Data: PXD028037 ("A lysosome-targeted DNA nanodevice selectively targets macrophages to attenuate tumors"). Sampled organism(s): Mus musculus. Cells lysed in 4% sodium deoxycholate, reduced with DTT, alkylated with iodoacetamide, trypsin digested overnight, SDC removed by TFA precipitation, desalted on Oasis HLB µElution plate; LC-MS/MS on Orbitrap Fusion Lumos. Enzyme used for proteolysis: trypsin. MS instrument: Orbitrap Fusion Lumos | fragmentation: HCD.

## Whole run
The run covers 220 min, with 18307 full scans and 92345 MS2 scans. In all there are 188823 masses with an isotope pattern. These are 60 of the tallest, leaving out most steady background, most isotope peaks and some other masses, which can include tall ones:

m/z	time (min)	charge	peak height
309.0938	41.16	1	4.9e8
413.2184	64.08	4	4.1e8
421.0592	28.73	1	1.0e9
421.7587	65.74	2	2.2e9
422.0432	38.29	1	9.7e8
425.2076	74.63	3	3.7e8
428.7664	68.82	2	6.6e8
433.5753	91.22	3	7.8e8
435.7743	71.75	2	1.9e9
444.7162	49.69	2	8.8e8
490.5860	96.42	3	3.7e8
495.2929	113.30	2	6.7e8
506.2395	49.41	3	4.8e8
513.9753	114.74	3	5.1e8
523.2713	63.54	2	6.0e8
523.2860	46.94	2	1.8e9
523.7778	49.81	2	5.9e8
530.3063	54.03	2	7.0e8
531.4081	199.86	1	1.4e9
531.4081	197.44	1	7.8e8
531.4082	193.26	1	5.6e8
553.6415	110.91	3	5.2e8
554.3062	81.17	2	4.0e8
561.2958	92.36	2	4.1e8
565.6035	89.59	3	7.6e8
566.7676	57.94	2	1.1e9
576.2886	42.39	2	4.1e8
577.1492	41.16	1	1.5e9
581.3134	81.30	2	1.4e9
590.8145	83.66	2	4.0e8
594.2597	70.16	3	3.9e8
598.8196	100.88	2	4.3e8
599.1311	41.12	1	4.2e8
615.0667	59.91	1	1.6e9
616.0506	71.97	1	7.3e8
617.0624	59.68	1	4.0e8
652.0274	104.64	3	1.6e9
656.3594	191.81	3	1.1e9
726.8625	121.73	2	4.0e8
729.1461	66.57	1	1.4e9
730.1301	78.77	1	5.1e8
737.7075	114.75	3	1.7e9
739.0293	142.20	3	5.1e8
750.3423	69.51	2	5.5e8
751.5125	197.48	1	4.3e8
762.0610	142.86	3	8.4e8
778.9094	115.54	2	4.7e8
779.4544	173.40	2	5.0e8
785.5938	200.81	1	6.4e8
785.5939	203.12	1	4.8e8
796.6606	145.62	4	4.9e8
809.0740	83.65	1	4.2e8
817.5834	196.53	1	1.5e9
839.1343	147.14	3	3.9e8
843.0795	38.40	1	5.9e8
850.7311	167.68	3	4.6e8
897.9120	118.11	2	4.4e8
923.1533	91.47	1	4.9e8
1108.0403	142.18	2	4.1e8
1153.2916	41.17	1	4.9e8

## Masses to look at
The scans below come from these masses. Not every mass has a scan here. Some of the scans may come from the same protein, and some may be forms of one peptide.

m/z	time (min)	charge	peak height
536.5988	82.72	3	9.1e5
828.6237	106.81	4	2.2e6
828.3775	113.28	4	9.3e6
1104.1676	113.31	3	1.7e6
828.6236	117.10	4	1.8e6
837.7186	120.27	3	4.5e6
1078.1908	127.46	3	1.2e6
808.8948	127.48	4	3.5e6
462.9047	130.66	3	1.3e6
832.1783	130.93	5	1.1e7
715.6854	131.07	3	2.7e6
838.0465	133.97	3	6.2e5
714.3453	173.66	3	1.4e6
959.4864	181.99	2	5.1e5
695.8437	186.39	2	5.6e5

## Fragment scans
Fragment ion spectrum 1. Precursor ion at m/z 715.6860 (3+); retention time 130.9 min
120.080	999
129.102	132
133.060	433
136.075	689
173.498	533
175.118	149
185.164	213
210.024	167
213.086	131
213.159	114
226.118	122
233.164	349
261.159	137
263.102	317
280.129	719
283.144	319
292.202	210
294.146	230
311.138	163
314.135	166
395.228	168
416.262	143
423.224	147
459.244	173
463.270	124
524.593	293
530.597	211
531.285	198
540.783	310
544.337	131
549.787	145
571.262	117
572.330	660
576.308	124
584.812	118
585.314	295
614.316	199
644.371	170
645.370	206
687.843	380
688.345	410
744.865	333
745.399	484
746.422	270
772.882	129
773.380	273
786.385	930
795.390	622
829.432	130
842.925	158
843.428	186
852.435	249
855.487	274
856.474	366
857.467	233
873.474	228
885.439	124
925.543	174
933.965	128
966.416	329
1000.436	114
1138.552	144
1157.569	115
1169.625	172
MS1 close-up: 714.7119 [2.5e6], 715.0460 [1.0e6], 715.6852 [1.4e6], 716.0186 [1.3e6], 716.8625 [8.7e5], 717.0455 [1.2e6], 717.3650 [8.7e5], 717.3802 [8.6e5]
Best match: HALHIPQEATFENTLYFN
Confidence in the match: 90%
Next best: n/a
Fragment assignments:
y(1) 133.060
y(2) 280.129
b(4) 459.244
b(5) 572.330
b(10)²⁺ 549.787
b(12)²⁺ 687.843
b(13)²⁺ 744.865
b(14)²⁺ 795.390
y(2)-NH3 263.102
b(10)-H2O²⁺ 540.783
b(11)-H2O²⁺ 614.316
b(14)-H2O²⁺ 786.385
b(15)-H2O²⁺ 842.925
a(5) 544.337
int PQ 226.118
int YF-CO 283.144
int YF 311.138
immonium F 120.080
immonium Y 136.075
b(12)²⁺ iso1 688.345
b(15)-H2O²⁺ iso1 843.428

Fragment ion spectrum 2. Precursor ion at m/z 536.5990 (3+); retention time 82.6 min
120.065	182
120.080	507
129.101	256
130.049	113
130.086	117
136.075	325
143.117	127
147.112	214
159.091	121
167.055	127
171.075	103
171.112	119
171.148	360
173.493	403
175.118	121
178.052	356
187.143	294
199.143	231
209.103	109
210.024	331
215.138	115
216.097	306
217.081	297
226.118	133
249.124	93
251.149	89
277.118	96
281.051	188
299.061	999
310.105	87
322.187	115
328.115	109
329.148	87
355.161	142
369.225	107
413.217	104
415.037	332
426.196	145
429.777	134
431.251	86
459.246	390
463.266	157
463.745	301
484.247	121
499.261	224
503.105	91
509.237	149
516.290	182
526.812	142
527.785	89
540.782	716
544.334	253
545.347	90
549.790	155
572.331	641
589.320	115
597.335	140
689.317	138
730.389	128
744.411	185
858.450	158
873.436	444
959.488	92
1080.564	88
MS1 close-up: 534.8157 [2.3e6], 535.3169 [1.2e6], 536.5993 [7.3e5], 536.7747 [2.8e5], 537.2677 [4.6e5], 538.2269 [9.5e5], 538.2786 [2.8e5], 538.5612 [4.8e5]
Against scan 1, the neutral mass is about 537.26 Da lighter. The peaks in common include that scan's b(4), b(5) and b(10)²⁺.
Best match: HALHIPQEATFENT
Confidence in the match: 99%
Next best: n/a
Fragment assignments:
y(1) 120.065
b(2) 209.103
b(3) 322.187
b(4) 459.246
b(5) 572.331
b(8)²⁺ 463.745
b(9)²⁺ 499.261
b(10)²⁺ 549.790
y(2)-H2O 216.097
y(2)-NH3 217.081
b(10)-H2O 1080.564
b(10)-H2O²⁺ 540.782
a(4) 431.251
a(5) 544.334
int PQE 355.161
int PQEA 426.196
immonium F 120.080

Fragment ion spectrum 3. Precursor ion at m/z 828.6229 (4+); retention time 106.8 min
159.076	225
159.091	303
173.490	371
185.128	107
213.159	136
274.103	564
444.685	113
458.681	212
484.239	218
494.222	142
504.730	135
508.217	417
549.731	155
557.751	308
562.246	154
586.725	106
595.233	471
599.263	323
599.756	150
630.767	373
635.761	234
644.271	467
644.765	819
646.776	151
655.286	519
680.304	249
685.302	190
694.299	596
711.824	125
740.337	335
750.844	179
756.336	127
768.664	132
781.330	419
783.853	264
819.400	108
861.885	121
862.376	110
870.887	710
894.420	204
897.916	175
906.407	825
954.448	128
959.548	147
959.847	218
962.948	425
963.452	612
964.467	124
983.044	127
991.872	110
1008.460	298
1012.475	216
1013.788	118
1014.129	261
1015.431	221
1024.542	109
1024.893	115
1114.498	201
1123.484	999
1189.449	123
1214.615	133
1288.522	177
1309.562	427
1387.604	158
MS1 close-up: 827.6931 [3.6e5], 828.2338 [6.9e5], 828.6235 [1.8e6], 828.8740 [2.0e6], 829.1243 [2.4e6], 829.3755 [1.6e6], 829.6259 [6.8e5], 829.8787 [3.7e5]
Best match: TGDPSGERNDC[Carbamidomethyl]VVLASSSGLWN[Deamidated]NIHC[Carbamidomethyl]SSYK
Confidence in the match: 95%
Next best: n/a
Fragment assignments:
y(4) 484.239
y(5) 644.271
y(6) 781.330
y(7) 894.420
y(8) 1008.460
y(8)²⁺ 504.730
y(9) 1123.484
y(9)²⁺ 562.246
y(10) 1309.562
y(10)²⁺ 655.286
y(11)²⁺ 711.824
y(12)²⁺ 740.337
y(13)²⁺ 783.853
y(15)²⁺ 870.887
y(16)²⁺ 906.407
y(17)²⁺ 962.948
y(18)²⁺ 1012.475
b(2) 159.076
b(3) 274.103
b(11) 1189.449
b(11)²⁺ 595.233
b(12) 1288.522
b(12)²⁺ 644.765
b(13) 1387.604
b(13)²⁺ 694.299
b(14)²⁺ 750.844
y(10)-NH3²⁺ 646.776
y(15)-H2O²⁺ 861.885
y(15)-NH3²⁺ 862.376
b(11)-NH3²⁺ 586.725
b(12)-H2O²⁺ 635.761
b(13)-H2O²⁺ 685.302
int LA 185.128
int VL 213.159
immonium W 159.091
y(17)²⁺ iso1 963.452

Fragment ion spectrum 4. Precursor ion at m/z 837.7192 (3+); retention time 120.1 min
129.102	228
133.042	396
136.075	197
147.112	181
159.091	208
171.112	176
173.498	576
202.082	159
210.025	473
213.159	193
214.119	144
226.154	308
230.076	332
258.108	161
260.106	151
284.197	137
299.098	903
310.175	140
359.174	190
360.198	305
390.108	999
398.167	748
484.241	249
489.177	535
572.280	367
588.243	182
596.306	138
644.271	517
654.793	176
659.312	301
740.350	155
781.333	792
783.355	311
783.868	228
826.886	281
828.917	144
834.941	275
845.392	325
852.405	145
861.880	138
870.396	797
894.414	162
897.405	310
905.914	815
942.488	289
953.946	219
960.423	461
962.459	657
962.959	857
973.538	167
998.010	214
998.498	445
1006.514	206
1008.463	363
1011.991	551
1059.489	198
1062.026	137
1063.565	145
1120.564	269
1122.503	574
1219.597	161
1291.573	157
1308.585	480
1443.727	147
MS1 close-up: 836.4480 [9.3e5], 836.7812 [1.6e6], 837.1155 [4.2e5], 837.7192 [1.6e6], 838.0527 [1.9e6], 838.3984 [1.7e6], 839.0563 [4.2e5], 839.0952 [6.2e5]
Against scan 3, the neutral mass is about 800.33 Da lighter. The peaks in common include that scan's y(4), y(5), y(6), y(7) and y(8).
Best match: NDC[Carbamidomethyl]VVLASSSGLWNNIHC[Carbamidomethyl]SSYK
Confidence in the match: 99%
Next best: n/a
Fragment assignments:
y(1) 147.112
y(2) 310.175
y(4) 484.241
y(5) 644.271
y(6) 781.333
y(7) 894.414
y(8) 1008.463
y(9) 1122.503
y(10) 1308.585
y(10)²⁺ 654.793
y(13)²⁺ 783.355
y(14)²⁺ 826.886
y(15)²⁺ 870.396
y(16)²⁺ 905.914
y(17)²⁺ 962.459
y(18)²⁺ 1011.991
b(2) 230.076
b(3) 390.108
b(4) 489.177
b(5) 588.243
y(1)-H2O 129.102
y(10)-NH3 1291.573
y(15)-NH3²⁺ 861.880
y(16)-NH3²⁺ 897.405
y(17)-NH3²⁺ 953.946
a(2) 202.082
int GL 171.112
int VL 213.159
int C[Carbamidomethyl]V 260.106
int VLA 284.197
int C[Carbamidomethyl]VV 359.174
immonium C(cam) 133.042
immonium Y 136.075
immonium W 159.091
y(17)²⁺ iso1 962.959

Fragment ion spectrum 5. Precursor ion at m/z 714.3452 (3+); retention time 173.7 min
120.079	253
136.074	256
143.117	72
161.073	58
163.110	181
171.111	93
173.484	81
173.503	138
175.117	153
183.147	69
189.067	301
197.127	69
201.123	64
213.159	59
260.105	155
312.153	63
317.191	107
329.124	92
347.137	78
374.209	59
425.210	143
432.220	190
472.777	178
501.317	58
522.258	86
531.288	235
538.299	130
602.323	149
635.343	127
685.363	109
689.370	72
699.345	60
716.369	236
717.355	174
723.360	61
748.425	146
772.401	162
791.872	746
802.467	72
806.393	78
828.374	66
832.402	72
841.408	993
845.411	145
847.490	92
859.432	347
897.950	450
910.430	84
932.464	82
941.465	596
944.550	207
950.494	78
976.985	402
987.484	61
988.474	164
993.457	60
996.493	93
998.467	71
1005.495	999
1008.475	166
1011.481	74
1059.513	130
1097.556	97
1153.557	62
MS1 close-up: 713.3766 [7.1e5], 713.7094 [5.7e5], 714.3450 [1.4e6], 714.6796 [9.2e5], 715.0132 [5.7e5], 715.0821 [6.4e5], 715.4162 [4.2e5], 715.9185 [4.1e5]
Best match: MGASLVSIETAAESSFLSYR and a sodium ion in place of a proton (+21.982 Da), position not fixed by the fragments
Confidence in the match: 90%
Next best: n/a
Fragment assignments:
y(1) 175.117
y(3) 425.210
y(4) 538.299
y(5) 685.363
y(6) 772.401
y(7) 859.432
y(8) 988.474
y(9) 1059.513
y(14)²⁺ 791.872
y(15)²⁺ 841.408
y(16)²⁺ 897.950
y(17)²⁺ 941.465
y(18)²⁺ 976.985
y(19)²⁺ 1005.495
b(2) 189.067
b(3) 260.105
b(4) 347.137
b(9) 910.430
b(10) 1011.481
b(12) 1153.557
y(15)-H2O²⁺ 832.402
y(17)-H2O²⁺ 932.464
y(19)-H2O²⁺ 996.493
b(4)-H2O 329.124
a(2) 161.073
int SL 201.123
int LV 213.159
immonium F 120.079
immonium Y 136.074

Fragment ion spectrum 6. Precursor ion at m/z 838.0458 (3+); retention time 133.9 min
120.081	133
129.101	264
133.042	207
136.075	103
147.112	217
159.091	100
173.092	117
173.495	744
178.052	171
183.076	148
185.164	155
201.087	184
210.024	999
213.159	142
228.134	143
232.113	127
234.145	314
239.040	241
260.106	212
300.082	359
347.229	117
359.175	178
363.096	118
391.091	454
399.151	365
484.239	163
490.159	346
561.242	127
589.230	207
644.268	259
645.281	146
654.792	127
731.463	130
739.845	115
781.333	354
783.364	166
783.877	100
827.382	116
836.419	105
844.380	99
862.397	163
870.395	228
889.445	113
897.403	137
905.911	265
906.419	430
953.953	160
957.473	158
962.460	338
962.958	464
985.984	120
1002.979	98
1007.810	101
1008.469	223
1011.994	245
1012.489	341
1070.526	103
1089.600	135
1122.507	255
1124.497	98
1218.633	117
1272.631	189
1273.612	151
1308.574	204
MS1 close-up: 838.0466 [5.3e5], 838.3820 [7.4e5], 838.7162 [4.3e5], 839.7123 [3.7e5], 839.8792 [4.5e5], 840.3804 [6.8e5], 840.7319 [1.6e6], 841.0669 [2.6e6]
Relative to scan 4, this peptide measures about 0.98 Da heavier. The peaks in common include that scan's y(9), y(10), y(10)²⁺, y(13)²⁺, y(15)²⁺, y(16)²⁺, y(17)²⁺ and y(18)²⁺. Shifted by that mass: that scan's b(3) to 391.091, b(4) to 490.159, b(5) to 589.230.
Best match: N[Deamidated]DC[Carbamidomethyl]VVLASSSGLWNNIHC[Carbamidomethyl]SSYK
Confidence in the match: 98%
Next best: n/a
Fragment assignments:
y(1) 147.112
y(4) 484.239
y(5) 644.268
y(6) 781.333
y(8) 1008.469
y(9) 1122.507
y(10) 1308.574
y(10)²⁺ 654.792
y(12)²⁺ 739.845
y(13)²⁺ 783.364
y(15)²⁺ 870.395
y(16)²⁺ 905.911
y(17)²⁺ 962.460
y(18)²⁺ 1011.994
b(3) 391.091
b(4) 490.159
b(5) 589.230
y(1)-H2O 129.101
y(16)-NH3²⁺ 897.403
y(17)-NH3²⁺ 953.953
y(18)-H2O²⁺ 1002.979
a(3) 363.096
int C[Carbamidomethyl]VV 359.175
immonium C(cam) 133.042
immonium Y 136.075
immonium W 159.091
y(16)²⁺ iso1 906.419
y(17)²⁺ iso1 962.958
y(18)²⁺ iso1 1012.489

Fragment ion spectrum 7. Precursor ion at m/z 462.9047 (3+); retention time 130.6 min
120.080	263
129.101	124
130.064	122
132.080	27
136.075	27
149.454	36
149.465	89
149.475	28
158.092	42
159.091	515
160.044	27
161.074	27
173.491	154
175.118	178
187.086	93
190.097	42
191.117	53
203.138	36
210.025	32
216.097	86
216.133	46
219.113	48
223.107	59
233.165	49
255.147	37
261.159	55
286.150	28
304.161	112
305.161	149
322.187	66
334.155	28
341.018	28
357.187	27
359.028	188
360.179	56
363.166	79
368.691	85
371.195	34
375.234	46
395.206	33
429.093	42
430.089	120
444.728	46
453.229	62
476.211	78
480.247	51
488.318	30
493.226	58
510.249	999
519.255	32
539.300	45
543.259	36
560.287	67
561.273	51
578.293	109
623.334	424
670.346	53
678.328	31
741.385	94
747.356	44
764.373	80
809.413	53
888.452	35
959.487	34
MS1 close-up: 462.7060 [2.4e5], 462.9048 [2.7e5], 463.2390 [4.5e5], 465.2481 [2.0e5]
Best match: SKTNFWIGMFR
Confidence in the match: 98%
Next best: n/a
Fragment assignments:
y(1) 175.118
y(2) 322.187
y(3) 453.229
y(4) 510.249
y(5) 623.334
y(6) 809.413
b(2) 216.133
b(5) 578.293
b(6) 764.373
y(1)-NH3 158.092
y(2)-NH3 305.161
y(4)-NH3 493.226
b(5)-H2O 560.287
int TN 216.097
int FW 334.155
int TNF 363.166
immonium F 120.080
immonium W 159.091

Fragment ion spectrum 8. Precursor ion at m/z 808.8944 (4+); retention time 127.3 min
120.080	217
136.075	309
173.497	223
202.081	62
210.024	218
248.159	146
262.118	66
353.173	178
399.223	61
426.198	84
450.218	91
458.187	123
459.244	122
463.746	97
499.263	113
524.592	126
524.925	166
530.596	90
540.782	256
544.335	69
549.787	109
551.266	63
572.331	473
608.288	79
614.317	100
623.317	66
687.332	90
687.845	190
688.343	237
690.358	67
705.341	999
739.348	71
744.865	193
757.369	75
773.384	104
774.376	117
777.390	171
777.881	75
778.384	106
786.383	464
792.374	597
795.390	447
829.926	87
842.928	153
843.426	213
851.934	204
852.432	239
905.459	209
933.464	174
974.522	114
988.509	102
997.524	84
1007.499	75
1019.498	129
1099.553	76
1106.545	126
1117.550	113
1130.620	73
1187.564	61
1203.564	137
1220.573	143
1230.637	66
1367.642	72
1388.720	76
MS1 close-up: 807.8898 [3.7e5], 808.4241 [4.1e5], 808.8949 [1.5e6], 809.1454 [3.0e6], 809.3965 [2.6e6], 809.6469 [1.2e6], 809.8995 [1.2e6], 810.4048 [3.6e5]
Compared with scan 1, this peptide measures about 1087.51 Da heavier. Shared peaks include scan 1's b(4), b(5), b(10)²⁺, b(12)²⁺, b(13)²⁺ and b(14)²⁺. Moved by the same mass: scan 1's y(1) to 1220.573 (y(12) here), y(2) to 1367.642 (y(13) here).
Best match: HALHIPQEATFENTLYFNSNLSPGTSDTK
Confidence in the match: 99%
Next best: n/a
Fragment assignments:
y(2) 248.159
y(4) 450.218
y(5) 551.266
y(6) 608.288
y(7) 705.341
y(7)²⁺ 353.173
y(8) 792.374
y(9) 905.459
y(10) 1019.498
y(11) 1106.545
y(12) 1220.573
y(13) 1367.642
b(4) 459.244
b(5) 572.331
b(7)²⁺ 399.223
b(8)²⁺ 463.746
b(9) 997.524
b(9)²⁺ 499.263
b(10)²⁺ 549.787
b(11)²⁺ 623.317
b(12)²⁺ 687.845
b(13)²⁺ 744.865
b(14)²⁺ 795.390
b(14)³⁺ 530.596
b(15)²⁺ 851.934
b(16)²⁺ 933.464
y(7)-H2O 687.332
b(10)-H2O²⁺ 540.782
b(11)-H2O²⁺ 614.317
b(14)-H2O²⁺ 786.383
b(15)-H2O²⁺ 842.928
a(5) 544.335
int NS 202.081
int FN 262.118
int PQEA 426.198
int PGTSD 458.187
immonium F 120.080
immonium Y 136.075
b(12)²⁺ iso1 688.343
b(15)-H2O²⁺ iso1 843.426
b(15)²⁺ iso1 852.432

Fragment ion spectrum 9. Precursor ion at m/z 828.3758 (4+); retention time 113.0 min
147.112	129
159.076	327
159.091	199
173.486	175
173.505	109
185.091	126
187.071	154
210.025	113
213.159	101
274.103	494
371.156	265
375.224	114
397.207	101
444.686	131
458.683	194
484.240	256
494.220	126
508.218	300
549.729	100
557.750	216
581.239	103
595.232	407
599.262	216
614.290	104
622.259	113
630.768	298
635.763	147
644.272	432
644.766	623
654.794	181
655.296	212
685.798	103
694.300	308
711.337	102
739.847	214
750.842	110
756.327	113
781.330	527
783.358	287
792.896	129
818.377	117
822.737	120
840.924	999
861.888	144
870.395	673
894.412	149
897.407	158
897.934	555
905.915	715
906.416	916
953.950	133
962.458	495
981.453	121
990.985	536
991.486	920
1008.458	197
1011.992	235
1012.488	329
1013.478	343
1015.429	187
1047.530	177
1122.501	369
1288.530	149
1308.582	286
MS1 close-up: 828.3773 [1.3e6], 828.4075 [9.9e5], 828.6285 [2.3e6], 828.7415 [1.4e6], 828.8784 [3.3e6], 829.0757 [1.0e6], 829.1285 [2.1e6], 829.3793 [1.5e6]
Relative to scan 3, the neutral mass is about 0.99 Da lighter. Recurring here: that scan's b(12)²⁺, b(13)²⁺, b(14)²⁺, y(4), y(5), y(6), y(7) and y(8). Moved by the same mass, divided by the ion's charge: that scan's y(9) to 1122.501, y(10) to 1308.582, y(10)²⁺ to 654.794, y(11)²⁺ to 711.337, y(12)²⁺ to 739.847.
Best match: TGDPSGERNDC[Carbamidomethyl]VVLASSSGLWNNIHC[Carbamidomethyl]SSYK
Confidence in the match: 99%
Next best: n/a
Fragment assignments:
y(1) 147.112
y(3) 397.207
y(4) 484.240
y(5) 644.272
y(6) 781.330
y(7) 894.412
y(8) 1008.458
y(9) 1122.501
y(10) 1308.582
y(10)²⁺ 654.794
y(11)²⁺ 711.337
y(12)²⁺ 739.847
y(13)²⁺ 783.358
y(15)²⁺ 870.395
y(16)²⁺ 905.915
y(17)²⁺ 962.458
y(18)²⁺ 1011.992
b(2) 159.076
b(3) 274.103
b(4) 371.156
b(11)²⁺ 595.232
b(12) 1288.530
b(12)²⁺ 644.766
b(13)²⁺ 694.300
b(14)²⁺ 750.842
y(15)-NH3²⁺ 861.888
y(16)-NH3²⁺ 897.407
y(17)-NH3²⁺ 953.950
b(12)-H2O²⁺ 635.763
int PS 185.091
int GE 187.071
int VL 213.159
immonium W 159.091
y(10)²⁺ iso1 655.296
y(16)²⁺ iso1 906.416
y(18)²⁺ iso1 1012.488

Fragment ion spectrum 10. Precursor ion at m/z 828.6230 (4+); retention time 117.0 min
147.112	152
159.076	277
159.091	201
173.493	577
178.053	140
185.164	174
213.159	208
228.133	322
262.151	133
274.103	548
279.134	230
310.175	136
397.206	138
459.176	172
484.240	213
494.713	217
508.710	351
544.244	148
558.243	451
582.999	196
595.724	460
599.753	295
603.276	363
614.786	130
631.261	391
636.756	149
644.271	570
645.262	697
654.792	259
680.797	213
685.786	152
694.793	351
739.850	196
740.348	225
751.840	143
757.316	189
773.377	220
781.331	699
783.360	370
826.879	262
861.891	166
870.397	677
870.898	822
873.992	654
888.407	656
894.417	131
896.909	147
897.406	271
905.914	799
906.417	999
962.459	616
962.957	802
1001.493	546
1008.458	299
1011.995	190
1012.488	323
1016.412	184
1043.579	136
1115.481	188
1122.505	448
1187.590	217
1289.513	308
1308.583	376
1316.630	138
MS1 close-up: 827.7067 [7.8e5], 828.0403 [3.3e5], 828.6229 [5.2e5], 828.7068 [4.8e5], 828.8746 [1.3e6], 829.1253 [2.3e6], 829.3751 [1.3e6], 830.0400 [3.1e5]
The same precursor as scan 3, but 10 min later. A modification may sit on another residue here, which would move the fragments between the two sites. Shared peaks include scan 3's b(2), b(3), y(4), y(5), y(6), y(7) and y(8).
Best match: TGDPSGERN[Deamidated]DC[Carbamidomethyl]VVLASSSGLWNNIHC[Carbamidomethyl]SSYK
Confidence in the match: 85%
Next best: something unlisted (15%)
Fragment assignments:
y(1) 147.112
y(2) 310.175
y(3) 397.206
y(4) 484.240
y(5) 644.271
y(6) 781.331
y(7) 894.417
y(8) 1008.458
y(9) 1122.505
y(10) 1308.583
y(10)²⁺ 654.792
y(12)²⁺ 739.850
y(13)²⁺ 783.360
y(14)²⁺ 826.879
y(15)²⁺ 870.397
y(16)²⁺ 905.914
y(17)²⁺ 962.459
y(18)²⁺ 1011.995
b(2) 159.076
b(3) 274.103
b(11)²⁺ 595.724
b(12) 1289.513
b(12)²⁺ 645.262
b(13)²⁺ 694.793
y(15)-NH3²⁺ 861.891
y(16)-H2O²⁺ 896.909
y(16)-NH3²⁺ 897.406
b(13)-H2O²⁺ 685.786
int VL-CO 185.164
int VL 213.159
int NI 228.133
immonium W 159.091
y(12)²⁺ iso1 740.348
y(15)²⁺ iso1 870.898
y(16)²⁺ iso1 906.417
y(17)²⁺ iso1 962.957
y(18)²⁺ iso1 1012.488

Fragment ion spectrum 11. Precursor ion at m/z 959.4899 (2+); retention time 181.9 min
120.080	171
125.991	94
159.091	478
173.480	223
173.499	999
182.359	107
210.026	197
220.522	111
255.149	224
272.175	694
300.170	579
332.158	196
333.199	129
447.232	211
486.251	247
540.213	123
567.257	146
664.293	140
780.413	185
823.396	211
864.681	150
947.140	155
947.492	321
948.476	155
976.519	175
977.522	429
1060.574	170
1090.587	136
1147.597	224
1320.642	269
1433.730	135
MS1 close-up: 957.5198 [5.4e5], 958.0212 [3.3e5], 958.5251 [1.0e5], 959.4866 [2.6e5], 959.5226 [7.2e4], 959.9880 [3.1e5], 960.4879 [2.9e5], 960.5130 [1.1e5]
Best match: WLWLNDNPVSFVNWK
Confidence in the match: 90%
Next best: n/a
Fragment assignments:
y(3) 447.232
y(6) 780.413
y(8) 976.519
y(9) 1090.587
b(2) 300.170
b(3) 486.251
a(2) 272.175
immonium F 120.080
immonium W 159.091

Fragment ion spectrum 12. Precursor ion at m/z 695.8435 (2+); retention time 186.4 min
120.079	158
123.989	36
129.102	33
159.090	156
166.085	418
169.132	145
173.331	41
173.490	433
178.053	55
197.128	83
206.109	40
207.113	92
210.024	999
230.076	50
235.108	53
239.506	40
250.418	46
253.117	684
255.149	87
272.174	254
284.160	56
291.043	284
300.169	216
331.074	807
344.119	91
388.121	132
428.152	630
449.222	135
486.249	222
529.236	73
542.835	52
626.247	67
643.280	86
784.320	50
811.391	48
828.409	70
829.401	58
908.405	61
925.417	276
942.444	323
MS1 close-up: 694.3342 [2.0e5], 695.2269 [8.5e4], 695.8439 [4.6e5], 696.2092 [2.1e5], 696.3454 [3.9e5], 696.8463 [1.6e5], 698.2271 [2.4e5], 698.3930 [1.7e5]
Compared with scan 11, the neutral mass is about 527.29 Da lighter. Recurring here: scan 11's b(2) and b(3). Moved by the same mass: scan 11's y(6) to 253.117 (y(2) here).
Best match: WLWLNDNPVSF
Confidence in the match: 99%
Next best: n/a
Fragment assignments:
y(1) 166.085
y(2) 253.117
b(2) 300.169
b(3) 486.249
b(6) 828.409
b(7) 942.444
y(2)-H2O 235.108
b(7)-NH3 925.417
a(2) 272.174
int PVS 284.160
int NDN 344.119
int WLND 529.236
immonium F 120.079
immonium W 159.090

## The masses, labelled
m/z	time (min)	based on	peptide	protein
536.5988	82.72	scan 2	HALHIPQEATFENT	Mrc1
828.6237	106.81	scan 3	TGDPSGERNDC[Carbamidomethyl]VVLASSSGLWN[Deamidated]NIHC[Carbamidomethyl]SSYK	Mrc1
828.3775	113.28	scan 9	TGDPSGERNDC[Carbamidomethyl]VVLASSSGLWNNIHC[Carbamidomethyl]SSYK	Mrc1
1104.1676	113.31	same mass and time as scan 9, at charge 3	TGDPSGERNDC[Carbamidomethyl]VVLASSSGLWNNIHC[Carbamidomethyl]SSYK	Mrc1
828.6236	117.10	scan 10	TGDPSGERN[Deamidated]DC[Carbamidomethyl]VVLASSSGLWNNIHC[Carbamidomethyl]SSYK	Mrc1
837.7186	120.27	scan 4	NDC[Carbamidomethyl]VVLASSSGLWNNIHC[Carbamidomethyl]SSYK	Mrc1
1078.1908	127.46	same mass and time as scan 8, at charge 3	HALHIPQEATFENTLYFNSNLSPGTSDTK	Mrc1
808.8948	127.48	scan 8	HALHIPQEATFENTLYFNSNLSPGTSDTK	Mrc1
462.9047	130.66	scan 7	SKTNFWIGMFR	Mrc1
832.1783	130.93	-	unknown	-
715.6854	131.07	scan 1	HALHIPQEATFENTLYFN	Mrc1
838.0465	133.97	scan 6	N[Deamidated]DC[Carbamidomethyl]VVLASSSGLWNNIHC[Carbamidomethyl]SSYK	Mrc1
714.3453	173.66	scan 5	MGASLVSIETAAESSFLSYR, carrying a sodium ion in place of a proton (+21.982 Da) at an undetermined site	Mrc1
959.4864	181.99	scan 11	WLWLNDNPVSFVNWK	Mrc1
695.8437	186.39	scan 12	WLWLNDNPVSF	Mrc1

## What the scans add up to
- Scans 1, 2, 3, 4, 5, 6, 7, 8, 9, 10, 11 and 12: 9 peptides of Macrophage mannose receptor 1 (Mrc1, Q61830). These scans cover residues 1265-1284, 1290-1300, 1306-1350 and 1414-1442 of its 1456 residues.